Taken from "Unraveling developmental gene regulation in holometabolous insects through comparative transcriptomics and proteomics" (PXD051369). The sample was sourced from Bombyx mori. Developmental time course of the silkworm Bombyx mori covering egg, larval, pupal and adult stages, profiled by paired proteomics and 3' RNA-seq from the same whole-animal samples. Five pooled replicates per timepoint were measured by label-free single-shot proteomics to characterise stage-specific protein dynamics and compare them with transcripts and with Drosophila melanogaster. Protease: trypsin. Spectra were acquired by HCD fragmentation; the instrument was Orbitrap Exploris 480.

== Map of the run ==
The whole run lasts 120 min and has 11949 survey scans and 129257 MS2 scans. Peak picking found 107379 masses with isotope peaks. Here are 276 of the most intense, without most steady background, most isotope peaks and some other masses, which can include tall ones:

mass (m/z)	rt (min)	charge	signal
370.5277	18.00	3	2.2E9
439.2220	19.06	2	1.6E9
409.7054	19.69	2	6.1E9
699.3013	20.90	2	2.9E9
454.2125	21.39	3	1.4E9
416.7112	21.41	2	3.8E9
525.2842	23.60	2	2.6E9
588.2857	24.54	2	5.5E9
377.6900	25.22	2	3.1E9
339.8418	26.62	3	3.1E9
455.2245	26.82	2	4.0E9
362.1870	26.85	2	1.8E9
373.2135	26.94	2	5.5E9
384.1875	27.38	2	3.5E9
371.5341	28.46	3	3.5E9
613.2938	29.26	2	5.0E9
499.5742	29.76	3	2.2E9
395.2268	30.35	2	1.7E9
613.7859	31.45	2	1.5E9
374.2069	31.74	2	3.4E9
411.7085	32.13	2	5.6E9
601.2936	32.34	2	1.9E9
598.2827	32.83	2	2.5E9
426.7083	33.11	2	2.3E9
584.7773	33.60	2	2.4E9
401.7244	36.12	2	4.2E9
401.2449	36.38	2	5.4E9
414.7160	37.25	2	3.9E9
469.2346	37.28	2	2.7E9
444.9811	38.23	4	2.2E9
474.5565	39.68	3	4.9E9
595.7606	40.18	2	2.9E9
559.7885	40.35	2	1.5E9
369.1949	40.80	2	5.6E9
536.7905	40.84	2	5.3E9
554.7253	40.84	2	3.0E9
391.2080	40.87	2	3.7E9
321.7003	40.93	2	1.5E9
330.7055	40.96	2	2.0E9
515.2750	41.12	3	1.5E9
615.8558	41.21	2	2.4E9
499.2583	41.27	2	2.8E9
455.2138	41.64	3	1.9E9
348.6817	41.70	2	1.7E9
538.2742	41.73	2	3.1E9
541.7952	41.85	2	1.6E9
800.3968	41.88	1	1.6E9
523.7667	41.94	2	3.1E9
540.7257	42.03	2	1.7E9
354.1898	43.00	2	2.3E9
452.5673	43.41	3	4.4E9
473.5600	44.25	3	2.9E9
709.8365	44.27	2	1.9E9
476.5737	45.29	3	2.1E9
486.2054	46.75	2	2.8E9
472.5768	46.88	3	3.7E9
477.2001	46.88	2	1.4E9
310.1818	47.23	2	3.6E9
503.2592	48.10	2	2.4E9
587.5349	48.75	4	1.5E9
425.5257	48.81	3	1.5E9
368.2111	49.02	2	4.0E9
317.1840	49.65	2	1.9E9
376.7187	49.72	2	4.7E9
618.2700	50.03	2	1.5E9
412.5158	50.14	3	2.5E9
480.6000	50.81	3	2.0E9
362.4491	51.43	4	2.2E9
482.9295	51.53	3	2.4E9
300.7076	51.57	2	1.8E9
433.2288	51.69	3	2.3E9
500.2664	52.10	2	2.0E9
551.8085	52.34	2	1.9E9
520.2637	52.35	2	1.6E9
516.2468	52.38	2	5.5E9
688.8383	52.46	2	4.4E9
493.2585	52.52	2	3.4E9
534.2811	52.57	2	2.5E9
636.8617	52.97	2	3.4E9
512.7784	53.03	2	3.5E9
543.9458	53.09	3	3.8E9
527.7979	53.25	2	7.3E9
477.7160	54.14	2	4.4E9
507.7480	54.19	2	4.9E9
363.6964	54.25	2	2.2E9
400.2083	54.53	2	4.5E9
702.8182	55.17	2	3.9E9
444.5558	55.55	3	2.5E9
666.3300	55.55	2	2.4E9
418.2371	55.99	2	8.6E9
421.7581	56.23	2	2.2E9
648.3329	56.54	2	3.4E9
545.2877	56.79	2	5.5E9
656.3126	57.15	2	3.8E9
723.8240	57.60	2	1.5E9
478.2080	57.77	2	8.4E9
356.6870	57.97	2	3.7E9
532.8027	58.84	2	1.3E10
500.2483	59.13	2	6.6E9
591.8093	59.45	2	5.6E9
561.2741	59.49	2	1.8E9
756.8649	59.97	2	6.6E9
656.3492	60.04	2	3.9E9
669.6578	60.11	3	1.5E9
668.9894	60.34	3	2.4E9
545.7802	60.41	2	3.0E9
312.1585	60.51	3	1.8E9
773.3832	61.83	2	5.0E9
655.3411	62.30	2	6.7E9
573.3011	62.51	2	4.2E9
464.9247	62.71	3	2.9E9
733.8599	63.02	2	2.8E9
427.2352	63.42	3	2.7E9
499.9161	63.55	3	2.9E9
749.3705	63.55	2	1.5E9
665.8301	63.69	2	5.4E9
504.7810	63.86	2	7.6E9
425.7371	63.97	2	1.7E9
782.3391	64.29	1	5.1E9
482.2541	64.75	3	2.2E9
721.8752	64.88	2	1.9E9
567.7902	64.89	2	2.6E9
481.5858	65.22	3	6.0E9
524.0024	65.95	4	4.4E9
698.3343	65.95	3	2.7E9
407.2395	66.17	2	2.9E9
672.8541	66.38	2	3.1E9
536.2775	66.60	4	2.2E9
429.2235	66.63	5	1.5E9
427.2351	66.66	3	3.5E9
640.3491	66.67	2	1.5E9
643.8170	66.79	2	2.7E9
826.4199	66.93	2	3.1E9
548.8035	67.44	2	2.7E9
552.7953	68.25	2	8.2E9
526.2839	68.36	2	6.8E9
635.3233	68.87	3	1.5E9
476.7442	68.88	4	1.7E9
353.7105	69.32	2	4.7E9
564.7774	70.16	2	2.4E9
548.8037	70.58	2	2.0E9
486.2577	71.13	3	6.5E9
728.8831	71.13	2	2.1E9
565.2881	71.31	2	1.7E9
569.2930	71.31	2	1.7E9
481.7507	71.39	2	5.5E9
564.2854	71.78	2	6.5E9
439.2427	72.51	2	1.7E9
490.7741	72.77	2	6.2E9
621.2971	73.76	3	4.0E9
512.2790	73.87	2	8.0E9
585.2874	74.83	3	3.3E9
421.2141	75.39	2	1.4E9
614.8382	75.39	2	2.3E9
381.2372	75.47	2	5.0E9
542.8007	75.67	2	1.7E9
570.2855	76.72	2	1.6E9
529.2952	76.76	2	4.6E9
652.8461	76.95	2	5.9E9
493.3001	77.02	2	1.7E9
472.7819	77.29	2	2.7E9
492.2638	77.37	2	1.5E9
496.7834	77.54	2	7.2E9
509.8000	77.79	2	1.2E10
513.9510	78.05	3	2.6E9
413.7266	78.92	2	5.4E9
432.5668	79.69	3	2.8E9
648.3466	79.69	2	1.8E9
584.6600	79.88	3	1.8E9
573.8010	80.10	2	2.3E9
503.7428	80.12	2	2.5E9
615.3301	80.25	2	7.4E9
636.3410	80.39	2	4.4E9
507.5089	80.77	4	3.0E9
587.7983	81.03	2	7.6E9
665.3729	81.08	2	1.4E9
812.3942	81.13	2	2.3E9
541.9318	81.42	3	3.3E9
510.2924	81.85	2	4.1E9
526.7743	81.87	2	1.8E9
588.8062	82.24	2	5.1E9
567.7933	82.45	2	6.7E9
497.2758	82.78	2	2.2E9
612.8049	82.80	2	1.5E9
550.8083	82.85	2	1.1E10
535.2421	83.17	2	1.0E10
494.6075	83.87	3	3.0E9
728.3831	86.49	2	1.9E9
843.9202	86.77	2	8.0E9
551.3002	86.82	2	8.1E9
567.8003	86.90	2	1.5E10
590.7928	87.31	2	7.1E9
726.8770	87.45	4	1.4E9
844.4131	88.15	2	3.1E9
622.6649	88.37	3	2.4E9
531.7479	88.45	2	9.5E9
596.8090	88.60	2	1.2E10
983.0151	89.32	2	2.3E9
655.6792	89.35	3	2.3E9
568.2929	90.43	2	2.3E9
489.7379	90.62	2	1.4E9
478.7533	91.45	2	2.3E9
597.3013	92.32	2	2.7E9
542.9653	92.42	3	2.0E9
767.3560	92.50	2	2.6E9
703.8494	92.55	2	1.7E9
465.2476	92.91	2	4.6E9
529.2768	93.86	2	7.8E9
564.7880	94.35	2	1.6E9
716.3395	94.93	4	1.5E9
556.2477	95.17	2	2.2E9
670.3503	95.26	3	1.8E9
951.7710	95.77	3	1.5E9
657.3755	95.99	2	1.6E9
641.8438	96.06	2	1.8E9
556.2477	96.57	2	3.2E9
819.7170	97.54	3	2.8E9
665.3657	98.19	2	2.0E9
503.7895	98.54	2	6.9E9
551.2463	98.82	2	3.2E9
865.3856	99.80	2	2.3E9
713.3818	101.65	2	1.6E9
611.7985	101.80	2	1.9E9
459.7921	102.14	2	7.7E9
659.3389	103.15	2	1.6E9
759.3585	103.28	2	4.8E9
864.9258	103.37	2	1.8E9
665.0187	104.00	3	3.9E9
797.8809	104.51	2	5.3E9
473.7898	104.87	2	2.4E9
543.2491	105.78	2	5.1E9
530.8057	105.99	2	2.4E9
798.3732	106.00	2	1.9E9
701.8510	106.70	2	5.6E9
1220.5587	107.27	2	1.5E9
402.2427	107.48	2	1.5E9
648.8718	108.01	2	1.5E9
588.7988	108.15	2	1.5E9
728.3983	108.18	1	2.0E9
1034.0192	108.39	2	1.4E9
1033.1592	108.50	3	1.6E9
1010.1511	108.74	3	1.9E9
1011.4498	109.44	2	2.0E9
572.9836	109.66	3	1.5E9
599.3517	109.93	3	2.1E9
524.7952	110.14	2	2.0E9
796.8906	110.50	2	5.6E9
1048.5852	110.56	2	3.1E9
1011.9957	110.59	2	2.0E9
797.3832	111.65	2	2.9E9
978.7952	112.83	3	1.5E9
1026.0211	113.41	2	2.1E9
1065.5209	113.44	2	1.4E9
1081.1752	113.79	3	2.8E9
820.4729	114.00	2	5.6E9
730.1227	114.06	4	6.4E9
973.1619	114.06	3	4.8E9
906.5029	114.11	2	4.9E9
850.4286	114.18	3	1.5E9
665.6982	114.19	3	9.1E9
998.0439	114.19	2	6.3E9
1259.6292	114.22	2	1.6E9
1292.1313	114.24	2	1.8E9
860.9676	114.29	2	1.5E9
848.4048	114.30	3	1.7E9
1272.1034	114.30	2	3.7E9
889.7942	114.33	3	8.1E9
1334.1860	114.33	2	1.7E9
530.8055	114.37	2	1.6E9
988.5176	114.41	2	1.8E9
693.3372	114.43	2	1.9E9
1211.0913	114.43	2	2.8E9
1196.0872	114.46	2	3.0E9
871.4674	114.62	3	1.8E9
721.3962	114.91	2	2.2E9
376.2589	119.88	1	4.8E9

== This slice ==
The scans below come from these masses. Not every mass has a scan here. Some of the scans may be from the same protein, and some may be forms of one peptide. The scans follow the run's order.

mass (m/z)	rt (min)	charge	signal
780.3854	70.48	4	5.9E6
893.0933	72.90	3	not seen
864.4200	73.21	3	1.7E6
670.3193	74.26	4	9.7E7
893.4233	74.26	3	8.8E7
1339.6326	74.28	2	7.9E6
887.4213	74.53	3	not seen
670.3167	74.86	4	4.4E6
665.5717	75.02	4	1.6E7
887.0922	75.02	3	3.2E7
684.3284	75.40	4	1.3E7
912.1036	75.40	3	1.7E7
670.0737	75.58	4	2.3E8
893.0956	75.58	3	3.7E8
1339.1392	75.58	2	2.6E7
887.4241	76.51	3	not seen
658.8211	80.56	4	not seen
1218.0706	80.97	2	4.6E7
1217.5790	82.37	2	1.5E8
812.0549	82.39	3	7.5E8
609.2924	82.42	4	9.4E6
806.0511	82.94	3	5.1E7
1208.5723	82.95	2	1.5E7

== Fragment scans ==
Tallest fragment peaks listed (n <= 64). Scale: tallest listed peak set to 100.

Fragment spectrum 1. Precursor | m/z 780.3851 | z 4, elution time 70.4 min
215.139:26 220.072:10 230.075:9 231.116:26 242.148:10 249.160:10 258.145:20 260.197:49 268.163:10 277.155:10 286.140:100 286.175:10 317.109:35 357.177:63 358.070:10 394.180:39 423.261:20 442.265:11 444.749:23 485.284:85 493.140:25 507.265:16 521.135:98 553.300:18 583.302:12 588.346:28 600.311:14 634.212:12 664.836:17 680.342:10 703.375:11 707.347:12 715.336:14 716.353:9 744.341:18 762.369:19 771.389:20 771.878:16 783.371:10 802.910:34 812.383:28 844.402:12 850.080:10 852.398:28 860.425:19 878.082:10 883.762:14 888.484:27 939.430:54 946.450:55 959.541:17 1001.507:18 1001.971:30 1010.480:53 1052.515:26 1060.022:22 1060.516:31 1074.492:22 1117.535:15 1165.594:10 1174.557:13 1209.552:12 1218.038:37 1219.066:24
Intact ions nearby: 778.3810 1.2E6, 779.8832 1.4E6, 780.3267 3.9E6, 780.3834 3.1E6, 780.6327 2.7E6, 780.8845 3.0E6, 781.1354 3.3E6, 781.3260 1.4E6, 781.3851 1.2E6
Match: DGLALTLSNDVQGDDGRPAYGDGKDKTSPR
Probability: 0.99
Protein: Low molecular mass lipoprotein 3 (LP3, Q00802)
Peak assignments: 286.140 b3 | 357.177 b4 | 946.450 y18^2 | 1010.480 y19^2 | 317.109 SND internal | 802.910 y15^2 | 1060.516 y20^2 13C | 1001.971 y19-NH3^2 | 588.346 y5 | 812.383 y23^3 | 888.484 y8 | 444.749 y8^2 | 1060.022 y20^2 | 258.145 a3 | 860.425 y16^2 | 553.300 b6-H2O | 1117.535 y21^2 | 883.762 y25^3 | 1174.557 y22^2 | 844.402 b25^3 | 1209.552 y23-NH3^2 | 703.375 y6 | 286.175 ALT internal | 783.371 y22^3 | 850.080 y24^3
Further peaks fit a co-eluting peptide: VMYLLSHDDPNVR (2+, m/z 779.89): 231.116 b2 | 394.180 b3 | 485.284 y4 | 507.265 b4 | 600.311 y5 | 715.336 y6 | 852.398 y7 | 939.430 y8 | 1052.515 y9 | 1074.492 b9 | 1165.594 y10

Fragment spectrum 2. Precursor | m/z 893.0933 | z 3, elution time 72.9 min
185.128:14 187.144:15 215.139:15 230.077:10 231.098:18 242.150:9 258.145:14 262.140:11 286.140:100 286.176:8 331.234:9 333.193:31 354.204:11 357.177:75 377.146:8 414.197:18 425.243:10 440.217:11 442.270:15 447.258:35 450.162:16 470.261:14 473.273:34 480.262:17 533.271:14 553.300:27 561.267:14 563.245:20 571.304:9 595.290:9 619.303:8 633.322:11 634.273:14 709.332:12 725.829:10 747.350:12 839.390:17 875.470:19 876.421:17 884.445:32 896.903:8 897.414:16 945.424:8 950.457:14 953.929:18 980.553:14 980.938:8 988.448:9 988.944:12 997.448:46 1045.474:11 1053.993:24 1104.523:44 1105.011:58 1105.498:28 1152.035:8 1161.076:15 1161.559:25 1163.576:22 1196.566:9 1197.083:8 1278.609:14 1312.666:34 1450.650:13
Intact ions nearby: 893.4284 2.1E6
Compared with scan 1, this peptide measures about 441.25 Da lighter. Shared peaks include that scan's b3 and b4. Moved by the same mass, divided by the ion's charge: scan 1's y18^2 to 725.829 (y14^2 here), y20^2 to 839.390 (y16^2 here), y21^2 to 896.903 (y17^2 here), y22^2 to 953.929 (y18^2 here).
Match: DGLALTLSNDVQGDDGRPAYGDGKDK
Probability: 0.99
Protein: Low molecular mass lipoprotein 3 (LP3, Q00802)
Peak assignments: 286.140 b3 | 357.177 b4 | 997.448 y19^2 | 1104.523 y21^2 | 447.258 y4 | 553.300 b6-H2O | 1053.993 y20^2 | 1163.576 y11 | 953.929 y18^2 | 839.390 y16^2 | 1161.076 y22^2 | 215.139 LT internal | 187.144 LT-CO internal | 1278.609 y12 | 258.145 a3 | 950.457 y9 | 185.128 LA internal | 470.261 b5 | 1450.650 y14 | 988.944 y19-NH3^2 | 262.140 y2 | 1045.474 y20-NH3^2 | 230.077 ND internal | 725.829 y14^2 | 571.304 b6 | 1196.566 y23^2 | 242.150 GLA internal | 988.448 y19-H2O^2 | 896.903 y17^2 | 1152.035 y22-H2O^2 | 945.424 y18-NH3^2 | 286.176 ALT internal | 619.303 y6

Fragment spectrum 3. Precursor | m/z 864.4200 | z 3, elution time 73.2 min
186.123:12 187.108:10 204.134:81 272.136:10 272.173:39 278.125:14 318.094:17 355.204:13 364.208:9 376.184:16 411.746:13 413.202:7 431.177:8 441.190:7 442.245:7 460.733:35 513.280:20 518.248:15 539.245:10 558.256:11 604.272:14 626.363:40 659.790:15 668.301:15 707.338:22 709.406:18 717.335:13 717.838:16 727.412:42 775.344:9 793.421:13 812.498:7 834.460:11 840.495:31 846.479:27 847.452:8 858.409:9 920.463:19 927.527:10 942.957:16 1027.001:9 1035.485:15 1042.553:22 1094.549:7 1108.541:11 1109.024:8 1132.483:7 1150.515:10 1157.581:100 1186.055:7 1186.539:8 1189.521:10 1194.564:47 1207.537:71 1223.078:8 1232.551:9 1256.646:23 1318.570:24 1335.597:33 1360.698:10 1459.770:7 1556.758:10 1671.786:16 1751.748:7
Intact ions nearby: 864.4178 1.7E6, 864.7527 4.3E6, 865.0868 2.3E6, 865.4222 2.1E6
Match: RDGLALTLSN[Deamidated]DVQGDDGRPAYGDGK
Probability: 0.99
Protein: Low molecular mass lipoprotein 3 (LP3, Q00802)
Peak assignments: 1157.581 b11 | 204.134 y2 | 1207.537 y12 | 1194.564 b23^2 | 727.412 b7 | 626.363 b6 | 460.733 y9^2 | 1335.597 y13 | 840.495 b8 | 1318.570 y13-NH3 | 1256.646 b12 | 707.338 y7 | 1042.553 b10 | 513.280 b5 | 920.463 y9 | 709.406 b7-H2O | 318.094 SN[Deamidated]D internal | 1671.786 b16 | 942.957 b18^2 | 376.184 y4 | 717.838 y14^2 | 659.790 y13-NH3^2 | 668.301 y13^2 | 518.248 y10^2 | 1035.485 y10 | 604.272 y12^2 | 355.204 b7-H2O^2 | 411.746 b8-H2O^2 | 186.123 y2-H2O | 1108.541 b21^2 | 539.245 y5 | 272.136 b2 | 187.108 y2-NH3 | 1150.515 y11 | 1189.521 y12-H2O | 927.527 b9 | 1556.758 b15 | 775.344 y15^2 | 1027.001 b20^2 | 858.409 precursor-H2O^3 | 364.208 b7^2 | 431.177 LSN[Deamidated]D internal | 1223.078 b24^2 | 1751.748 y17 | 812.498 a8 | 1186.055 b23-NH3^2 | 442.245 b4

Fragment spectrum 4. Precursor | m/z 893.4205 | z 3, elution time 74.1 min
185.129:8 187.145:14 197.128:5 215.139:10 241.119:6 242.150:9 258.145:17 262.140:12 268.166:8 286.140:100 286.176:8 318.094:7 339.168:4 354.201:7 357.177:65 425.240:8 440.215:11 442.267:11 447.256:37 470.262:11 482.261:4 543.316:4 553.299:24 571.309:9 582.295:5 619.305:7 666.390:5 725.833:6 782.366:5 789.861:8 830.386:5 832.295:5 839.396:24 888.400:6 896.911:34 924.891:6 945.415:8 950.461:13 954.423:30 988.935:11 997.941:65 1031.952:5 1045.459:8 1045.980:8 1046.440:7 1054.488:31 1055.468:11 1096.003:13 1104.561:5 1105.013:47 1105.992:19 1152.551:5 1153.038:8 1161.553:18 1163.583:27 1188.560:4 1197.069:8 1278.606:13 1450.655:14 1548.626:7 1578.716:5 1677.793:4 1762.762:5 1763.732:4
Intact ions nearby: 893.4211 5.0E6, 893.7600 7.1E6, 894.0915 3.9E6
Relative to scan 2, the neutral mass is about 0.98 Da heavier. Shared peaks include that scan's y6, y9, y11, y12, y14, y14^2, y16^2 and y17^2. Moved by the same mass, divided by the ion's charge: that scan's y18^2 to 954.423, y19^2 to 997.941, y20^2 to 1054.488, y21^2 to 1105.013, y22^2 to 1161.553.
Match: DGLALTLSN[Deamidated]DVQGDDGRPAYGDGKDK
Probability: 0.99
Protein: Low molecular mass lipoprotein 3 (LP3, Q00802)
Peak assignments: 286.140 b3 | 997.941 y19^2 | 357.177 b4 | 1105.013 y21^2 | 447.256 y4 | 896.911 y17^2 | 1054.488 y20^2 | 954.423 y18^2 | 1163.583 y11 | 839.396 y16^2 | 553.299 b6-H2O | 1161.553 y22^2 | 258.145 a3 | 1450.655 y14 | 187.145 LT-CO internal | 1096.003 y21-H2O^2 | 1278.606 y12 | 950.461 y9 | 262.140 y2 | 442.267 a5 | 988.935 y19-H2O^2 | 470.262 b5 | 215.139 LT internal | 571.309 b6 | 242.150 GLA internal | 286.176 ALT internal | 1153.038 y22-NH3^2 | 185.129 LA internal | 268.166 ALT-H2O internal | 789.861 y15^2 | 1197.069 y23^2 | 945.415 y18-H2O^2 | 318.094 SN[Deamidated]D internal | 619.305 y6 | 888.400 y17-NH3^2 | 725.833 y14^2 | 197.128 LT-H2O internal | 830.386 y16-H2O^2 | 582.295 y11^2 | 1578.716 y15 | 782.366 y7 | 1152.551 y22-H2O^2 | 1677.793 y16 | 339.168 b4-H2O | 543.316 a6 | 1188.560 y23-NH3^2

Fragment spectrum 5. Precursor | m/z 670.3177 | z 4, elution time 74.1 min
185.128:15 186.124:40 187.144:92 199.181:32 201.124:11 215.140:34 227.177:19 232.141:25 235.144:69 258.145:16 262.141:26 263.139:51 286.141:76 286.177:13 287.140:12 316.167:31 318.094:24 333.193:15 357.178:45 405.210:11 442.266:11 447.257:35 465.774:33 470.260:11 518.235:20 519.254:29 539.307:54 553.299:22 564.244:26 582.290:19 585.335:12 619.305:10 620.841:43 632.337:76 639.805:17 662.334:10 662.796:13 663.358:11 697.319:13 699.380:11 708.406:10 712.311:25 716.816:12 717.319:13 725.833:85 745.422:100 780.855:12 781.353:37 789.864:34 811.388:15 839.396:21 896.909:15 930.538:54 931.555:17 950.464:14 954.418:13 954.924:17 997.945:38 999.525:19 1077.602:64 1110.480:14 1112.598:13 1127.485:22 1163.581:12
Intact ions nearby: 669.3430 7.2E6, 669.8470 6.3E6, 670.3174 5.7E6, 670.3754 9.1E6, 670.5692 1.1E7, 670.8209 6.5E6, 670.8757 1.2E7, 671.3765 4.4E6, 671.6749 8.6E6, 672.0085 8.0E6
The same neutral mass as scan 4, at another charge and at about the same time. The peaks in common include that scan's y11, y11^2, y14^2, y15^2, y16^2, y17^2, y18^2 and y19^2.
Match: DGLALTLSN[Deamidated]DVQGDDGRPAYGDGKDK
Probability: 0.98
Protein: Low molecular mass lipoprotein 3 (LP3, Q00802)
Peak assignments: 725.833 y14^2 | 286.141 b3 | 357.178 b4 | 997.945 y19^2 | 781.353 y15-NH3^2 | 447.257 y4 | 789.864 y15^2 | 262.141 y2 | 318.094 SN[Deamidated]D internal | 553.299 b6-H2O | 839.396 y16^2 | 582.290 y11^2 | 954.924 y18^2 13C | 639.805 y12^2 | 258.145 a3 | 896.909 y17^2 | 950.464 y9 | 286.177 ALT internal | 954.418 y18^2 | 717.319 y14-NH3^2 | 697.319 y13^2 | 780.855 y15-H2O^2 | 1163.581 y11 | 470.260 b5 | 442.266 a5 | 619.305 y6

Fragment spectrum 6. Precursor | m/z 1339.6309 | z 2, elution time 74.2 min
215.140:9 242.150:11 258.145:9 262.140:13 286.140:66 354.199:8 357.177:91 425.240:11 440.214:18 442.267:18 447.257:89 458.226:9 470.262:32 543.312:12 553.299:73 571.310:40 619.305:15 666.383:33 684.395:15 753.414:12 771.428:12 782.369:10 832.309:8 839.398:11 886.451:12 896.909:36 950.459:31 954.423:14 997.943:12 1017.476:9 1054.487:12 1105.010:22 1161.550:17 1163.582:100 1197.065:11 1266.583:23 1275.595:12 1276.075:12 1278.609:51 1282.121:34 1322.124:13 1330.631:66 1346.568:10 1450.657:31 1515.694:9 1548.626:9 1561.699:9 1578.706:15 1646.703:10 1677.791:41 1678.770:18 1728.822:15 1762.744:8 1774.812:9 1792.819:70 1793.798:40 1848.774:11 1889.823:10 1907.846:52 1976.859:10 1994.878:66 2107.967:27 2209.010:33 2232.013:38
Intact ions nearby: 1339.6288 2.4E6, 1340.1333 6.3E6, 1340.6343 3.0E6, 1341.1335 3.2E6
The same neutral mass as scan 5, at another charge and at about the same time. Recurring here: that scan's y4, y6, y9, y11, y16^2, y17^2, y18^2 and y19^2.
Match: DGLALTLSN[Deamidated]DVQGDDGRPAYGDGKDK
Probability: 0.99
Protein: Low molecular mass lipoprotein 3 (LP3, Q00802)
Peak assignments: 1163.582 y11 | 357.177 b4 | 447.257 y4 | 553.299 b6-H2O | 1792.819 y17 | 1330.631 precursor-H2O^2 | 286.140 b3 | 1994.878 y19 | 1907.846 y18 | 1278.609 y12 | 1677.791 y16 | 571.310 b6 | 2232.013 b22 | 896.909 y17^2 | 1282.121 y25^2 | 666.383 b7-H2O | 2209.010 y21 | 470.262 b5 | 950.459 y9 | 1450.657 y14 | 2107.967 y20 | 1266.583 b25^2 | 1105.010 y21^2 | 442.267 a5 | 1161.550 y22^2 | 684.395 b7 | 1578.706 y15 | 619.305 y6 | 1728.822 b17 | 954.423 y18^2 | 262.140 y2 | 1054.487 y20^2 | 997.943 y19^2 | 771.428 b8 | 753.414 b8-H2O | 886.451 b9 | 543.312 a6 | 1197.065 y23^2 | 242.150 GLA internal | 839.398 y16^2 | 1976.859 y19-H2O | 782.369 y7 | 1889.823 y18-H2O | 1561.699 y15-NH3 | 1774.812 y17-H2O | 215.140 LT internal | 1515.694 b15 | 258.145 a3

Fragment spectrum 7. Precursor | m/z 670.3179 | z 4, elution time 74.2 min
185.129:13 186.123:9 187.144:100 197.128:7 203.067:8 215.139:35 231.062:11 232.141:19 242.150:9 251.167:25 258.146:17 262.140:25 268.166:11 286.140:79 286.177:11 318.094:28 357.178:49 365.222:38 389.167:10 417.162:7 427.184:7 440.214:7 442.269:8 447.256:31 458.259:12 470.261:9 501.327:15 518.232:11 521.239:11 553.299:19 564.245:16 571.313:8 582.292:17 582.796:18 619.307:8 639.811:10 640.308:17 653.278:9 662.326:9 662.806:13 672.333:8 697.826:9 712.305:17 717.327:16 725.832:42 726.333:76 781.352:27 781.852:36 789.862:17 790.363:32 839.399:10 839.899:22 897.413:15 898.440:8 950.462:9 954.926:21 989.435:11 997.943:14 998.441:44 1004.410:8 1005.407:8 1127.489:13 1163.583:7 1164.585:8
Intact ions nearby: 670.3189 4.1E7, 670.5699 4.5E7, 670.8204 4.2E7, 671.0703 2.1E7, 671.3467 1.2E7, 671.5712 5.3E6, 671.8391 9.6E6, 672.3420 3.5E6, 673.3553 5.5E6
The same precursor as scan 5 and at about the same time. A modification may sit on another residue here, which would move the fragments between the two sites. The peaks in common include scan 5's y4, y6, y9, y11, y11^2, y12^2, y14^2 and y19^2.
Match: DGLALTLSNDVQ[Deamidated]GDDGRPAYGDGKDK
Probability: 0.50
Also possible: DGLALTLSN[Deamidated]DVQGDDGRPAYGDGKDK, 0.35
Too few site-determining ions to place the modification firmly.
Protein: Low molecular mass lipoprotein 3 (LP3, Q00802)
Peak assignments (top candidate): 187.144 LT-CO internal | 286.140 b3 | 357.178 b4 | 725.832 y14^2 | 781.852 y15-NH3^2 | 215.139 LT internal | 790.363 y15^2 | 447.256 y4 | 781.352 y15-H2O^2 | 262.140 y2 | 839.899 y16^2 | 553.299 b6-H2O | 582.796 y11^2 13C | 258.146 a3 | 582.292 y11^2 | 717.327 y14-NH3^2 | 897.413 y17^2 | 997.943 y19^2 | 185.129 LA internal | 231.062 DD internal | 286.177 ALT internal | 268.166 ALT-H2O internal | 989.435 y19-NH3^2 | 639.811 y12^2 | 470.261 b5 | 950.462 y9 | 186.123 GK internal | 242.150 GLA internal | 203.067 DD-CO internal | 442.269 a5 | 619.307 y6 | 571.313 b6 | 1164.585 y11 13C | 1163.583 y11 | 197.128 LT-H2O internal

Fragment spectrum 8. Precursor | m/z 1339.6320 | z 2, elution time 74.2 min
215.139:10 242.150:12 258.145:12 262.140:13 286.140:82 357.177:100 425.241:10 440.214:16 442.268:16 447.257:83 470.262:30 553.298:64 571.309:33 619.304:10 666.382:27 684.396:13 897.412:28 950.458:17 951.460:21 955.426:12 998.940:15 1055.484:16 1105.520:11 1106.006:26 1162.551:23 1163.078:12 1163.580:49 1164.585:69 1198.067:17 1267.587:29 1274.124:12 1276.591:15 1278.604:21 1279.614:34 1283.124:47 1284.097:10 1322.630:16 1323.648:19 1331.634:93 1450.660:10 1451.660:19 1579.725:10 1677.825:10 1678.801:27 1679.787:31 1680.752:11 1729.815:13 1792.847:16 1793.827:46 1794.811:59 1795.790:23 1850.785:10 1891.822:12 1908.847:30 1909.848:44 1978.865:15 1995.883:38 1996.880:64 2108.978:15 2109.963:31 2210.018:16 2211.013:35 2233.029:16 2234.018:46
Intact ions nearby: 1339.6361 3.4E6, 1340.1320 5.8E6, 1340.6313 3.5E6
Match: DGLALTLSNDVQ[Deamidated]GDDGRPAYGDGKDK
Probability: 0.45
Also possible: DGLALTLSN[Deamidated]DVQGDDGRPAYGDGKDK, 0.45
Too few site-determining ions to place the modification firmly.
Protein: Low molecular mass lipoprotein 3 (LP3, Q00802)
Peak assignments (top candidate): 357.177 b4 | 447.257 y4 | 286.140 b3 | 1164.585 y11 13C | 553.298 b6-H2O | 1163.580 y11 | 571.309 b6 | 470.262 b5 | 897.412 y17^2 | 666.382 b7-H2O | 1278.604 y12 | 950.458 y9 | 442.268 a5 | 262.140 y2 | 684.396 b7 | 258.145 a3 | 242.150 GLA internal | 1450.660 y14 | 619.304 y6

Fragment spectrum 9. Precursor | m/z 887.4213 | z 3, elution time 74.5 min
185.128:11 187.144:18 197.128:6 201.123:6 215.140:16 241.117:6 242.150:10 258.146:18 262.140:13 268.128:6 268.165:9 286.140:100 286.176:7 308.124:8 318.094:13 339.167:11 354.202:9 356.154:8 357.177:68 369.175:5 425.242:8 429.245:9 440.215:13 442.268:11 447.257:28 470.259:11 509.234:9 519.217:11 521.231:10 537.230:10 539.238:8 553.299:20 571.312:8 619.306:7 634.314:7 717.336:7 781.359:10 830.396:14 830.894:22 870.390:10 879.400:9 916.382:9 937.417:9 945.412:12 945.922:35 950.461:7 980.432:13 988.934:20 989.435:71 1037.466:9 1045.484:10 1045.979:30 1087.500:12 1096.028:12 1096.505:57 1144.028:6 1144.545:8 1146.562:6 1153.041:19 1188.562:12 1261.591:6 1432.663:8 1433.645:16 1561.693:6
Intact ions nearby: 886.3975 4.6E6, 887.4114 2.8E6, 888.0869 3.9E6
Match: no confident match

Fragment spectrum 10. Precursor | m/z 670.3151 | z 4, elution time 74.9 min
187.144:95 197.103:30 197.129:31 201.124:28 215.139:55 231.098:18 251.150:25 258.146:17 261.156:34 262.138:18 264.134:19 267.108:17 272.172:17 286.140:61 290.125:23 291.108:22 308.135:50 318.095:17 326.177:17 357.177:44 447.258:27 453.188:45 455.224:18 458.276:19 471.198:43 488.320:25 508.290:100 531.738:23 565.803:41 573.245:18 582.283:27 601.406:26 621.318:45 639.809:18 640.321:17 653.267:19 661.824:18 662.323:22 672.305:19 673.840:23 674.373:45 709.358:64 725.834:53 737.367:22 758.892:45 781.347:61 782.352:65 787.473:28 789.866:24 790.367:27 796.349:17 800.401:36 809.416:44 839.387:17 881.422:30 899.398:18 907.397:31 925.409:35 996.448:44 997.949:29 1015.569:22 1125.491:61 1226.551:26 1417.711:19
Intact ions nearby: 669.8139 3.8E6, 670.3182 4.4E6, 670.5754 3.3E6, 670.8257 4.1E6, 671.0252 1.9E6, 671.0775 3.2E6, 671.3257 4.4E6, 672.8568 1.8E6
Same neutral mass as scan 4, in a different charge state. Recurring here: scan 4's b4, y2, y4, y11^2, y14^2, y15^2, y16^2 and y19^2.
Match: DGLALTLSN[Deamidated]DVQGDDGRPAYGDGKDK
Probability: 0.85
Protein: Low molecular mass lipoprotein 3 (LP3, Q00802)
Peak assignments: 781.347 y15-NH3^2 | 286.140 b3 | 725.834 y14^2 | 357.177 b4 | 997.949 y19^2 | 790.367 y15^2 13C | 582.283 y11^2 | 447.258 y4 | 789.866 y15^2 | 262.138 y2 | 639.809 y12^2 | 839.387 y16^2 | 258.146 a3

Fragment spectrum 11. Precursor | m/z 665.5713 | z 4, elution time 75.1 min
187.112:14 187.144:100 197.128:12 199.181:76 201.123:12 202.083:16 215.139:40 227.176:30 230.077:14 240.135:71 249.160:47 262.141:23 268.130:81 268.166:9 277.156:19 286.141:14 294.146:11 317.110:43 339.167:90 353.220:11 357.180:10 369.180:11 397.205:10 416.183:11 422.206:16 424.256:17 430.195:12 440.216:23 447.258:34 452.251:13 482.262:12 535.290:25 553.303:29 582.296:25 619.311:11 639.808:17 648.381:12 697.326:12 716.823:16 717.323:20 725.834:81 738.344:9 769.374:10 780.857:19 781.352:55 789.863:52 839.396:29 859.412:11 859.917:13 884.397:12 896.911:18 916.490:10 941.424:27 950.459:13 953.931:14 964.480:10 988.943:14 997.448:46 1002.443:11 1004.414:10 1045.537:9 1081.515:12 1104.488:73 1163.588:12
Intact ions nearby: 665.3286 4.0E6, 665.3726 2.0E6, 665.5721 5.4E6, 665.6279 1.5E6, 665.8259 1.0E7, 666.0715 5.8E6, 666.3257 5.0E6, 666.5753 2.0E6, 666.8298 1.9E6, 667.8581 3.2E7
Match: unidentified

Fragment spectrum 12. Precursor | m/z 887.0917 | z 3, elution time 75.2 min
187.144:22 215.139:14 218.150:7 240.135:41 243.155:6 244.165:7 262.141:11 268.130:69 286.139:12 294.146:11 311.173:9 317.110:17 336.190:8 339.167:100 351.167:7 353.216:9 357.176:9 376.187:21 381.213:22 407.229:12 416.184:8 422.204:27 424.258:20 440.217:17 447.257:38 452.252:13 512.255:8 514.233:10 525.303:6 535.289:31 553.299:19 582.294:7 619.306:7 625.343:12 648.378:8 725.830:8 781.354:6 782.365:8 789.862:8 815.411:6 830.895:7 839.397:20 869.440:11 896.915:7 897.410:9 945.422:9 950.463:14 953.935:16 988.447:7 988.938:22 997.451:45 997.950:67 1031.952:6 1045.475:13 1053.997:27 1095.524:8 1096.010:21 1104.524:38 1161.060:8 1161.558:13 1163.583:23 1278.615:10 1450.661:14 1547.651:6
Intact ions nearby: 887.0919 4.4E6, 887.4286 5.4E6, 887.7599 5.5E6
Relative to scan 2, this peptide measures about 18.00 Da lighter. The peaks in common include that scan's y14^2, y16^2, y17^2, y18^2, y19^2, y20^2, y21^2 and y22^2. Shifted by that mass: scan 2's b3 to 268.130, b4 to 339.167, b5 to 452.252, b6 to 553.299.
Match: D[Dehydrated]GLALTLSNDVQGDDGRPAYGDGKDK
Probability: 0.85
Protein: Low molecular mass lipoprotein 3 (LP3, Q00802)
Peak assignments: 339.167 b4 | 268.130 b3 | 997.950 y19^2 13C | 997.451 y19^2 | 240.135 a3 | 1104.524 y21^2 | 447.257 y4 | 535.289 b6-H2O | 1053.997 y20^2 | 1163.583 y11 | 187.144 LT-CO internal | 988.938 y19-NH3^2 | 1096.010 y21-NH3^2 | 424.258 a5 | 839.397 y16^2 | 553.299 b6 | 317.110 SND internal | 953.935 y18^2 | 215.139 LT internal | 950.463 y9 | 1450.661 y14 | 1045.475 y20-NH3^2 | 1161.558 y22^2 13C | 452.252 b5 | 262.141 y2 | 1278.615 y12 | 311.173 a4 | 897.410 y17^2 13C | 945.422 y18-NH3^2 | 789.862 y15^2 | 1161.060 y22^2 | 648.378 b7-H2O | 725.830 y14^2 | 782.365 y7 | 619.306 y6 | 988.447 y19-H2O^2 | 830.895 y16-NH3^2 | 896.915 y17^2 | 582.294 y11^2 | 781.354 y15-NH3^2 | 525.303 a6

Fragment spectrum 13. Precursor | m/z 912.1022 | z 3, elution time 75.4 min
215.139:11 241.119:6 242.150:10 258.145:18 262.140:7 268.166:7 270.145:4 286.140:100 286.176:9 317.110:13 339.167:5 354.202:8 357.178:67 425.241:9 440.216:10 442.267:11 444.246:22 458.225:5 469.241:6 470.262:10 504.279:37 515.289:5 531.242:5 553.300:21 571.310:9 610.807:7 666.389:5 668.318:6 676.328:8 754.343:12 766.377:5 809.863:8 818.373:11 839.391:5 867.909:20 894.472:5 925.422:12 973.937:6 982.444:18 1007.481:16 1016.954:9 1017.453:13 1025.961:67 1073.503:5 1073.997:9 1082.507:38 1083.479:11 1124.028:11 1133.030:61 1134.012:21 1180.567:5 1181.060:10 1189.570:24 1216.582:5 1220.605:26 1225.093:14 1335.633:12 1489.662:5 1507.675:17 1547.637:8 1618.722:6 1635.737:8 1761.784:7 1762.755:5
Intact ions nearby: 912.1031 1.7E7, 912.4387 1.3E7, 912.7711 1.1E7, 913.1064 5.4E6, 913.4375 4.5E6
Compared with scan 2, this peptide measures about 57.03 Da heavier. Recurring here: scan 2's b3, b4, b5, b6 and y2. Shifted by that mass: scan 2's y4 to 504.279, y6 to 676.328, y9 to 1007.481, y11 to 1220.605, y12 to 1335.633.
Match: DGLALTLSNDVQGDDGRPAYGDGK[Carbamidomethyl]DK
Probability: 0.70
Protein: Low molecular mass lipoprotein 3 (LP3, Q00802), if the peptide is right
Peak assignments: 286.140 b3 | 1025.961 y19^2 | 357.178 b4 | 1133.030 y21^2 | 1082.507 y20^2 | 504.279 y4 | 1220.605 y11 | 1189.570 y22^2 | 553.300 b6-H2O | 867.909 y16^2 | 982.444 y18^2 | 258.145 a3 | 1507.675 y14 | 1007.481 y9 | 1225.093 y23^2 | 317.110 SND internal | 1017.453 y19-NH3^2 | 1335.633 y12 | 925.422 y17^2 | 754.343 y14^2 | 442.267 a5 | 818.373 y15^2 | 215.139 LT internal | 1124.028 y21-H2O^2 | 470.262 b5 | 242.150 GLA internal | 1181.060 y22-NH3^2 | 571.310 b6 | 286.176 ALT internal | 1016.954 y19-H2O^2 | 1073.997 y20-NH3^2 | 1635.737 y15 | 809.863 y15-NH3^2 | 676.328 y6 | 610.807 y11^2 | 268.166 ALT-H2O internal | 262.140 y2 | 1618.722 y15-NH3 | 668.318 y12^2 | 973.937 y18-NH3^2 | 666.389 b7-H2O | 1216.582 y23-NH3^2 | 339.167 b4-H2O | 1180.567 y22-H2O^2 | 1073.503 y20-H2O^2 | 839.391 y7 | 1489.662 y14-H2O

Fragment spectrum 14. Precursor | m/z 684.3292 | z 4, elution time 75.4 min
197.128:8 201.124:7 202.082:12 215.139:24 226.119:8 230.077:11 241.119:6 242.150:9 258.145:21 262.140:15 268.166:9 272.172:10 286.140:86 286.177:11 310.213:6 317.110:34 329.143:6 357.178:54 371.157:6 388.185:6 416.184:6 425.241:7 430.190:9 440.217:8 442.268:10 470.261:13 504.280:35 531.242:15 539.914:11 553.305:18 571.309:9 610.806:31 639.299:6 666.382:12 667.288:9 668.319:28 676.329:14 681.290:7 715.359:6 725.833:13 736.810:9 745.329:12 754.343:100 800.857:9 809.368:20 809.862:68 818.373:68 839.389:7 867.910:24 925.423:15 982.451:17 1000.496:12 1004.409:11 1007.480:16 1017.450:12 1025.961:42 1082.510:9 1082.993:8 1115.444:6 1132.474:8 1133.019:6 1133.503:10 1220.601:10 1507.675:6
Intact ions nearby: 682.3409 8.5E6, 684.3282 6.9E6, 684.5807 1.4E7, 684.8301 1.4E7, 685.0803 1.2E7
Against scan 2, this peptide measures about 57.03 Da heavier. The peaks in common include scan 2's b3, b4, b5, b6 and y2. Shifted by that mass: scan 2's y4 to 504.280, y6 to 676.329, y9 to 1007.480, y11 to 1220.601, y14 to 1507.675.
Match: DGLALTLSNDVQGDDGRPAYGDGK[Carbamidomethyl]DK
Probability: 0.70
Protein: Low molecular mass lipoprotein 3 (LP3, Q00802), if the peptide is right
Peak assignments: 754.343 y14^2 | 286.140 b3 | 809.862 y15-NH3^2 | 818.373 y15^2 | 357.178 b4 | 1025.961 y19^2 | 504.280 y4 | 317.110 SND internal | 610.806 y11^2 | 668.319 y12^2 | 215.139 LT internal | 867.910 y16^2 | 258.145 a3 | 809.368 y15-H2O^2 | 553.305 b6-H2O | 982.451 y18^2 | 1007.480 y9 | 262.140 y2 | 925.423 y17^2 | 676.329 y6 | 470.261 b5 | 725.833 y13^2 | 666.382 b7-H2O | 1000.496 b10 | 1017.450 y19-NH3^2 | 202.082 SN internal | 230.077 ND internal | 286.177 ALT internal | 1220.601 y11 | 442.268 a5 | 1082.510 y20^2 | 268.166 ALT-H2O internal | 571.309 b6 | 242.150 GLA internal | 197.128 LT-H2O internal | 839.389 y7 | 201.124 LS internal | 1507.675 y14 | 1133.019 y21^2

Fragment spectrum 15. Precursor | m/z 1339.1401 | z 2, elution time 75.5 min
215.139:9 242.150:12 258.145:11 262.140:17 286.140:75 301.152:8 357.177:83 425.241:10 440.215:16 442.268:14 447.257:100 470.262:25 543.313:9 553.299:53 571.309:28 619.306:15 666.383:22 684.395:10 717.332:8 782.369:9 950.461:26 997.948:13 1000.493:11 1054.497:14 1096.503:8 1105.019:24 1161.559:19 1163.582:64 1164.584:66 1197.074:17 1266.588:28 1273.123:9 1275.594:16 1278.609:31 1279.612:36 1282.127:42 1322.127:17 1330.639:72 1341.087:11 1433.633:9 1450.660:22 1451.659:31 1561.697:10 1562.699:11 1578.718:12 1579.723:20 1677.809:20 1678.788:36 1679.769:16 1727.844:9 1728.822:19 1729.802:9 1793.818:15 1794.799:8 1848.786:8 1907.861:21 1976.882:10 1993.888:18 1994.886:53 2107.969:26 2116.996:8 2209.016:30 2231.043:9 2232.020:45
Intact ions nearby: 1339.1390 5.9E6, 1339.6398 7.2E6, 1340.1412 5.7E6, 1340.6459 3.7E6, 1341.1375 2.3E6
Same neutral mass as scan 2, in a different charge state, but 3 min later. The peaks in common include that scan's b6, y2, y4, y6, y9, y11, y12 and y14.
Match: DGLALTLSNDVQGDDGRPAYGDGKDK
Probability: 0.99
Protein: Low molecular mass lipoprotein 3 (LP3, Q00802)
Peak assignments: 447.257 y4 | 357.177 b4 | 286.140 b3 | 1330.639 precursor-NH3^2 | 1164.584 y11 13C | 1163.582 y11 | 553.299 b6-H2O | 1279.612 y12 13C | 1451.659 y14 13C | 1278.609 y12 | 571.309 b6 | 950.461 y9 | 470.262 b5 | 1450.660 y14 | 666.383 b7-H2O | 1579.723 y15 13C | 1993.888 y19 | 262.140 y2 | 619.306 y6 | 442.268 a5 | 1578.718 y15 | 242.150 GLA internal | 1562.699 y15-NH3 13C | 258.145 a3 | 1000.493 b10 | 1561.697 y15-NH3 | 684.395 b7 | 2231.043 b22 | 215.139 LT internal | 543.313 a6 | 782.369 y7 | 1273.123 y25-NH3^2 | 1433.633 y14-NH3 | 301.152 DGK internal

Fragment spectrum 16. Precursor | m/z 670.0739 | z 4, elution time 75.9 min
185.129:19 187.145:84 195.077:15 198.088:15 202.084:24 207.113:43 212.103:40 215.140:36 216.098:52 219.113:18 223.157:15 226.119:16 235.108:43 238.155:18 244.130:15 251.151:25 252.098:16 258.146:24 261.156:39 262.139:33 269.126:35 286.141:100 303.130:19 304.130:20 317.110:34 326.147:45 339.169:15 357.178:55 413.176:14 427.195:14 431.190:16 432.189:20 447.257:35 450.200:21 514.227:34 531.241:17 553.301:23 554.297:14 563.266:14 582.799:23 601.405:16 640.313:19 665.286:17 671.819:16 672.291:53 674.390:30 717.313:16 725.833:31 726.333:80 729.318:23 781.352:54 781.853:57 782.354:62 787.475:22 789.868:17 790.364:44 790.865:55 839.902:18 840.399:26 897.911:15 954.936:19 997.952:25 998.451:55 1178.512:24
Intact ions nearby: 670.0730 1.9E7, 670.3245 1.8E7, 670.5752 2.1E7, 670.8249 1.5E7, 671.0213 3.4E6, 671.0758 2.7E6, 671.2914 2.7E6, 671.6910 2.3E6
The same neutral mass as scan 15, at another charge and at about the same time. The peaks in common include scan 15's b3, b4, y2, y4 and y7.
Match: DGLALTLSNDVQGDDGRPAYGDGKDK
Probability: 0.90
Protein: Low molecular mass lipoprotein 3 (LP3, Q00802)
Peak assignments: 286.141 b3 | 782.354 y7 | 781.853 y15-NH3^2 13C | 357.178 b4 | 781.352 y15-NH3^2 | 447.257 y4 | 317.110 SND internal | 262.139 y2 | 725.833 y14^2 | 258.146 a3 | 553.301 b6-H2O | 789.868 y15^2 | 717.313 y14-NH3^2 | 244.130 y2-H2O | 339.169 b4-H2O

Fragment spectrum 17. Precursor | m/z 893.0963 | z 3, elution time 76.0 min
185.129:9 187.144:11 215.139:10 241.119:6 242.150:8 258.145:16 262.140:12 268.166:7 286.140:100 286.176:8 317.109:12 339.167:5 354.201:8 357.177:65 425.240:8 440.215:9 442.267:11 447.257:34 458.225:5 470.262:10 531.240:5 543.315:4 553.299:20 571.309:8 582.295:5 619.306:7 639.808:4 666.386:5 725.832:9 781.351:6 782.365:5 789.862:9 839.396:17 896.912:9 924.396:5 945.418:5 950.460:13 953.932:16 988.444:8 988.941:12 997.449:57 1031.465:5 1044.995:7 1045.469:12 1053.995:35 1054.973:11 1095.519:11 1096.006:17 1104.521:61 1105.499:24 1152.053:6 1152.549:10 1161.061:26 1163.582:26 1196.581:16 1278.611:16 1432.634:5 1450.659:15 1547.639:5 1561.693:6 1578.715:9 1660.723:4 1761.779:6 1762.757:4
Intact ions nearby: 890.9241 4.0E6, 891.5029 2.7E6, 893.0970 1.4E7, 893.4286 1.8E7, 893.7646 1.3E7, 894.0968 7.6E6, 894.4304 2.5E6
Same neutral mass as scan 16, in a different charge state and at about the same time. The peaks in common include scan 16's b3, b4, y2, y4, y7, y14^2 and y15^2.
Match: DGLALTLSNDVQGDDGRPAYGDGKDK
Probability: 0.99
Protein: Low molecular mass lipoprotein 3 (LP3, Q00802)
Peak assignments: 286.140 b3 | 357.177 b4 | 1104.521 y21^2 | 997.449 y19^2 | 1053.995 y20^2 | 447.257 y4 | 1163.582 y11 | 1161.061 y22^2 | 553.299 b6-H2O | 839.396 y16^2 | 1096.006 y21-NH3^2 | 258.145 a3 | 953.932 y18^2 | 1278.611 y12 | 1196.581 y23^2 | 1450.659 y14 | 950.460 y9 | 1045.469 y20-NH3^2 | 988.941 y19-NH3^2 | 317.109 SND internal | 262.140 y2 | 187.144 LT-CO internal | 442.267 a5 | 215.139 LT internal | 470.262 b5 | 1152.549 y22-NH3^2 | 185.129 LA internal | 896.912 y17^2 | 725.832 y14^2 | 1578.715 y15 | 789.862 y15^2 | 242.150 GLA internal | 286.176 ALT internal | 571.309 b6 | 988.444 y19-H2O^2 | 619.306 y6 | 268.166 ALT-H2O internal | 1152.053 y22-H2O^2 | 1561.693 y15-NH3 | 781.351 y15-NH3^2 | 582.295 y11^2 | 945.418 y18-NH3^2 | 339.167 b4-H2O | 782.365 y7 | 666.386 b7-H2O | 639.808 y12^2 | 543.315 a6

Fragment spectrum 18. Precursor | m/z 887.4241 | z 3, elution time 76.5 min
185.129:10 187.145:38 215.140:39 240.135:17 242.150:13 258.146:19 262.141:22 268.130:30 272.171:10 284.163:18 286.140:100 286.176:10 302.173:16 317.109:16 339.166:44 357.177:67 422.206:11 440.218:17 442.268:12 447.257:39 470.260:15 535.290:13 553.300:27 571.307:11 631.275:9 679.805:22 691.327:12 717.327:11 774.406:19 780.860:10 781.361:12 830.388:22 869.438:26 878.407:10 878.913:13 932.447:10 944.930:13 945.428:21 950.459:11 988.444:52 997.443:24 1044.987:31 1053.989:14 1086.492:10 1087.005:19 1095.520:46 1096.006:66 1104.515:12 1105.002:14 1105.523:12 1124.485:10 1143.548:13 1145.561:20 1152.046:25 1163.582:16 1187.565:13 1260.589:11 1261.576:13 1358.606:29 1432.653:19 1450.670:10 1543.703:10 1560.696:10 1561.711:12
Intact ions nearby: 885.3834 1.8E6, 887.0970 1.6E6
Match: DGLALTLSNDVQ[Ammonia-loss]GDDGRPAYGDGKDK
Probability: 0.20
Also possible: DGLALTLSN[Ammonia-loss]DVQGDDGRPAYGDGKDK, 0.15
Too few site-determining ions to place the modification firmly.
Protein: Low molecular mass lipoprotein 3 (LP3, Q00802), if the peptide is right
Peak assignments (top candidate): 286.140 b3 | 357.177 b4 | 1096.006 y21^2 | 339.166 b4-H2O | 447.257 y4 | 215.140 LT internal | 187.145 LT-CO internal | 268.130 b3-H2O | 553.300 b6-H2O | 262.141 y2 | 945.428 y18^2 | 1145.561 y11-H2O | 1087.005 y21-H2O^2 | 1432.653 y14-H2O | 258.146 a3 | 284.163 TLS-H2O internal | 1163.582 y11 | 317.109 SND internal | 302.173 TLS internal | 470.260 b5 | 1261.576 y12-NH3 | 242.150 GLA internal | 1143.548 y22-H2O^2 | 781.361 y15^2 | 1561.711 y15 | 442.268 a5 | 1260.589 y12-H2O | 571.307 b6 | 950.459 y9 | 717.327 y14-NH3^2 | 286.176 ALT internal | 1543.703 y15-H2O | 185.129 LA internal | 1450.670 y14 | 932.447 y9-H2O

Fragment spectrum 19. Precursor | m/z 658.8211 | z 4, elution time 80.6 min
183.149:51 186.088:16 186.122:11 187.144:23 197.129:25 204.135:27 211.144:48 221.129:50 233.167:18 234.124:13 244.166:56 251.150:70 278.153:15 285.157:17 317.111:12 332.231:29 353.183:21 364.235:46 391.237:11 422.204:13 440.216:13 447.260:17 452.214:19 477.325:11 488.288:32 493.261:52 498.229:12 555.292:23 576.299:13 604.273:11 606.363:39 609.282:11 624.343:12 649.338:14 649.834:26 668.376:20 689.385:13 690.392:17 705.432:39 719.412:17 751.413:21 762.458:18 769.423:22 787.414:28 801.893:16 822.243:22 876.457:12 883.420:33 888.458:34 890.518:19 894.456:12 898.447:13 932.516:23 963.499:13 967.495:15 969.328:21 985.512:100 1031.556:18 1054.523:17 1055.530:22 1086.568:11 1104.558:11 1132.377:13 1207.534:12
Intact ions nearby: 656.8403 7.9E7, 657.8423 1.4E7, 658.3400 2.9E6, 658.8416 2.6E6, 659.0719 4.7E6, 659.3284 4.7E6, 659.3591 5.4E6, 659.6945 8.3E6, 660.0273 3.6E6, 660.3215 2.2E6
Match: [Acetyl]-RDGLALTLSNDVQGDDGRPAYGDGK
Probability: 0.30
Protein: Low molecular mass lipoprotein 3 (LP3, Q00802), if the peptide is right
Peak assignments: 204.135 y2 | 555.292 b5 | 769.423 b7 | 751.413 b7-H2O | 668.376 b6 | 186.088 b3^2 | 278.153 b5^2 | 649.338 b12^2 | 1207.534 y12 | 186.122 y2-H2O | 604.273 y12^2

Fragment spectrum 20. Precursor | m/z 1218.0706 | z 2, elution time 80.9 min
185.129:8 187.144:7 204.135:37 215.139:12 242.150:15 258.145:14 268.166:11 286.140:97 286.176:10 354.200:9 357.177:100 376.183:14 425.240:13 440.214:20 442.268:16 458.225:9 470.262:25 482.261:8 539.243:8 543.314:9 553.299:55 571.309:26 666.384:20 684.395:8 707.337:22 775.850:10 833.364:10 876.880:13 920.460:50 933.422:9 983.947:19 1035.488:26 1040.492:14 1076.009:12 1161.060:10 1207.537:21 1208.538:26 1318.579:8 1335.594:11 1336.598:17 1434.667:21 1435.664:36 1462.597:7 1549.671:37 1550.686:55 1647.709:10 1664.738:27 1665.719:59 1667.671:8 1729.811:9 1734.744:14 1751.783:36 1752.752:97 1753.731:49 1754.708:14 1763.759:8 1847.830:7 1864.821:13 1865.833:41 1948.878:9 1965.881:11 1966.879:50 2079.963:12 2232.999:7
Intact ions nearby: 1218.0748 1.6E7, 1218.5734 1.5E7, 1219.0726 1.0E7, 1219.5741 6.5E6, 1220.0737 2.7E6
Against scan 3, the neutral mass is about 156.11 Da lighter. The peaks in common include scan 3's y2, y4, y5, y7, y9, y10, y12 and y13. Shifted by that mass: scan 3's b4 to 286.140 (b3 here), b5 to 357.177 (b4 here), b6 to 470.262 (b5 here), b7 to 571.309 (b6 here), b8 to 684.395 (b7 here).
Match: DGLALTLSN[Deamidated]DVQGDDGRPAYGDGK
Probability: 0.90
Also possible: DGLALTLSNDVQ[Deamidated]GDDGRPAYGDGK, 0.10
Too few site-determining ions to place the modification firmly.
Protein: Low molecular mass lipoprotein 3 (LP3, Q00802)
Peak assignments (top candidate): 357.177 b4 | 286.140 b3 | 553.299 b6-H2O | 920.460 y9 | 204.135 y2 | 1435.664 y14 13C | 571.309 b6 | 1208.538 y12 13C | 1035.488 y10 | 470.262 b5 | 707.337 y7 | 1207.537 y12 | 1434.667 y14 | 666.384 b7-H2O | 1336.598 y13 13C | 442.268 a5 | 242.150 GLA internal | 376.183 y4 | 258.145 a3 | 1864.821 y18 | 215.139 LT internal | 1335.594 y13 | 1965.881 y19 | 268.166 ALT-H2O internal | 286.176 ALT internal | 543.314 a6 | 185.129 LA internal | 1318.579 y13-NH3 | 539.243 y5 | 684.395 b7 | 187.144 LT-CO internal

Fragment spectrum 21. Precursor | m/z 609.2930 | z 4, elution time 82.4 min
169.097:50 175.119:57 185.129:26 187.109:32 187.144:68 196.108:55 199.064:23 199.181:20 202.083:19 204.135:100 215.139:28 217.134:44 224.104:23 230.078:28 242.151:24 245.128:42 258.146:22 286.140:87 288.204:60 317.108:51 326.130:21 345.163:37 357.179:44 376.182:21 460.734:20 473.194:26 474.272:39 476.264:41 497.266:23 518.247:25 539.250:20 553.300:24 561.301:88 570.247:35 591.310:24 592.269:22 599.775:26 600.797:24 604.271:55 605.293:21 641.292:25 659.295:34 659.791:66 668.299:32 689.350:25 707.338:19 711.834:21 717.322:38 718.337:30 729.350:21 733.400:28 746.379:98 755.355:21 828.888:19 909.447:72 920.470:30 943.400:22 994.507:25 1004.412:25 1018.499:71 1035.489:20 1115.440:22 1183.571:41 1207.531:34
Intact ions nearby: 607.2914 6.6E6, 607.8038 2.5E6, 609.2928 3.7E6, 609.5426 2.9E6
Relative to scan 20, the neutral mass is about 0.98 Da lighter. Recurring here: scan 20's b4, y2, y4, y5, y7, y9, y10 and y12.
Match: DGLALTLSNDVQGDDGRPAYGDGK
Probability: 0.90
Protein: Low molecular mass lipoprotein 3 (LP3, Q00802)
Peak assignments: 204.135 y2 | 286.140 b3 | 659.791 y13-NH3^2 | 604.271 y12^2 | 317.108 SND internal | 357.179 b4 | 345.163 y7-H2O^2 | 1207.531 y12 | 659.295 y13-H2O^2 | 668.299 y13^2 | 187.109 y2-NH3 | 920.470 y9 | 230.078 GDG internal | 518.247 y10^2 | 553.300 b6-H2O | 242.151 GLA internal | 592.269 y6-H2O | 258.146 a3 | 376.182 y4 | 539.250 y5 | 1035.489 y10 | 460.734 y9^2 | 707.338 y7

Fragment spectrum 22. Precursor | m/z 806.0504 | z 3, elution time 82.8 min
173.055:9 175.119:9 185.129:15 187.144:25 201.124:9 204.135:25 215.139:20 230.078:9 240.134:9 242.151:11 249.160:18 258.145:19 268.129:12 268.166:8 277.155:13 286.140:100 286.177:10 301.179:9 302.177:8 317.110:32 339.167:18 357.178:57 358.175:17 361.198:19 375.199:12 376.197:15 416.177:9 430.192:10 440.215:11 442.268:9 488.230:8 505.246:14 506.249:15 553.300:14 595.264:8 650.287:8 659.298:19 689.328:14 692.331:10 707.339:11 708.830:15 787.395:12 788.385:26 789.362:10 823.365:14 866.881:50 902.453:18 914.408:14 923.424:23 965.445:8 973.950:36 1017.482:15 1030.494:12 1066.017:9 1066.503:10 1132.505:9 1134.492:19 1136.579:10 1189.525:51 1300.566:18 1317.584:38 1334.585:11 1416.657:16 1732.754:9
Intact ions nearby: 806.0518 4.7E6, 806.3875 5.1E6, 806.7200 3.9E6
Compared with scan 21, the neutral mass is about 18.01 Da lighter. Shared peaks include that scan's b3, b4 and y2. Moved by the same mass: that scan's y4 to 358.175, y7 to 689.328, y9 to 902.453, y10 to 1017.482, y12 to 1189.525.
Match: DGLALTLSNDVQGDDGRPAYGD[Dehydrated]GK
Probability: 0.85
Protein: Low molecular mass lipoprotein 3 (LP3, Q00802)
Peak assignments: 286.140 b3 | 357.178 b4 | 1189.525 y12 | 866.881 y17^2 | 1317.584 y13 | 973.950 y19^2 | 317.110 SND internal | 187.144 LT-CO internal | 204.135 y2 | 923.424 y18^2 | 215.139 LT internal | 258.145 a3 | 659.298 y13^2 | 1300.566 y13-NH3 | 339.167 b4-H2O | 902.453 y9 | 358.175 y4 | 1416.657 y14 | 1017.482 y10 | 708.830 y14^2 | 185.129 LA internal | 553.300 b6-H2O | 689.328 y7 | 823.365 y16^2 | 1030.494 y20^2 | 268.129 b3-H2O | 242.151 GLA internal | 286.177 ALT internal | 430.192 LSND internal | 416.177 SNDV internal | 230.078 ND internal | 1066.017 y21^2 | 1732.754 y17 | 1132.505 y11 | 201.124 LS internal | 173.055 b2 | 595.264 y12^2 | 268.166 ALT-H2O internal | 965.445 y19-NH3^2 | 650.287 y13-H2O^2

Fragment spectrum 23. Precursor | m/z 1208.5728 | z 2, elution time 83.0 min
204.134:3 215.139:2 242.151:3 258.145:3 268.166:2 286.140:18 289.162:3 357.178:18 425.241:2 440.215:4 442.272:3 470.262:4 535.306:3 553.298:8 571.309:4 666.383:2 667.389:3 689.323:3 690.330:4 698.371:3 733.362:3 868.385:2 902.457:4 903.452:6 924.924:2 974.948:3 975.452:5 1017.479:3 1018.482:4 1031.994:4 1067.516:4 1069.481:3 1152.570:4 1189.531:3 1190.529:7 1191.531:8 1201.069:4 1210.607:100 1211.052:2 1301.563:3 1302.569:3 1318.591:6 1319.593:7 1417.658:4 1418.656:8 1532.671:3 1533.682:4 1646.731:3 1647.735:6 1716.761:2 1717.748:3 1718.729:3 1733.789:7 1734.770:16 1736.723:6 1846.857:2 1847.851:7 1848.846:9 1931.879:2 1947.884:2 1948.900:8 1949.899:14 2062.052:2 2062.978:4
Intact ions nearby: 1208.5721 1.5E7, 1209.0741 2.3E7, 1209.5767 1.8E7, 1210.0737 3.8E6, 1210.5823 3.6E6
The same neutral mass and time as scan 22, whose b3, b4, y2, y7, y9, y10 and y12 recur. So this is probably the same peptide, although on its own this scan gives no match.
Match: not identified

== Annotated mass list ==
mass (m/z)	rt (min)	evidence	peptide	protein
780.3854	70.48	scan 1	DGLALTLSNDVQGDDGRPAYGDGKDKTSPR	LP3
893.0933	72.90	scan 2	DGLALTLSNDVQGDDGRPAYGDGKDK	LP3
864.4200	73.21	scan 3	RDGLALTLSN[Deamidated]DVQGDDGRPAYGDGK	LP3
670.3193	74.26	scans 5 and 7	DGLALTLSN[Deamidated]DVQGDDGRPAYGDGKDK	LP3
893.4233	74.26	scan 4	DGLALTLSN[Deamidated]DVQGDDGRPAYGDGKDK	LP3
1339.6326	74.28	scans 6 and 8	DGLALTLSN[Deamidated]DVQGDDGRPAYGDGKDK	LP3
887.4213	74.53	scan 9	not assigned	-
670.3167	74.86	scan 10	DGLALTLSN[Deamidated]DVQGDDGRPAYGDGKDK	LP3
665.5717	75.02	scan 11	not assigned	-
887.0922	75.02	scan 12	D[Dehydrated]GLALTLSNDVQGDDGRPAYGDGKDK	LP3
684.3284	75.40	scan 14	DGLALTLSNDVQGDDGRPAYGDGK[Carbamidomethyl]DK (uncertain)	LP3, if the peptide is right
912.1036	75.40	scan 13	DGLALTLSNDVQGDDGRPAYGDGK[Carbamidomethyl]DK (uncertain)	LP3, if the peptide is right
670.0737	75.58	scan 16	DGLALTLSNDVQGDDGRPAYGDGKDK	LP3
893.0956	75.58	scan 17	DGLALTLSNDVQGDDGRPAYGDGKDK	LP3
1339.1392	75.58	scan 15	DGLALTLSNDVQGDDGRPAYGDGKDK	LP3
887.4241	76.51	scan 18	DGLALTLSNDVQ[Ammonia-loss]GDDGRPAYGDGKDK (only a guess)	LP3, if the peptide is right
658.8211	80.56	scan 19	[Acetyl]-RDGLALTLSNDVQGDDGRPAYGDGK (only a guess)	LP3, if the peptide is right
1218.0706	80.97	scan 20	DGLALTLSN[Deamidated]DVQGDDGRPAYGDGK (site uncertain)	LP3
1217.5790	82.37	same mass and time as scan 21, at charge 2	DGLALTLSNDVQGDDGRPAYGDGK	LP3
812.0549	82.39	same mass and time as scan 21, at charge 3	DGLALTLSNDVQGDDGRPAYGDGK	LP3
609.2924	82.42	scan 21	DGLALTLSNDVQGDDGRPAYGDGK	LP3
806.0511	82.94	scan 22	DGLALTLSNDVQGDDGRPAYGD[Dehydrated]GK	LP3
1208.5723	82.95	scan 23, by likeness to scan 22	DGLALTLSNDVQGDDGRPAYGD[Dehydrated]GK	LP3

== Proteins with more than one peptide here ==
- Scans 1, 2, 3, 4, 5, 6, 7, 8, 10, 12, 15, 16, 17, 20, 21 and 22: 4 peptides of Low molecular mass lipoprotein 3 (LP3, Q00802). These scans cover residues 113-143 of its 256 residues. Scans 13, 14, 18 and 19 may belong here too.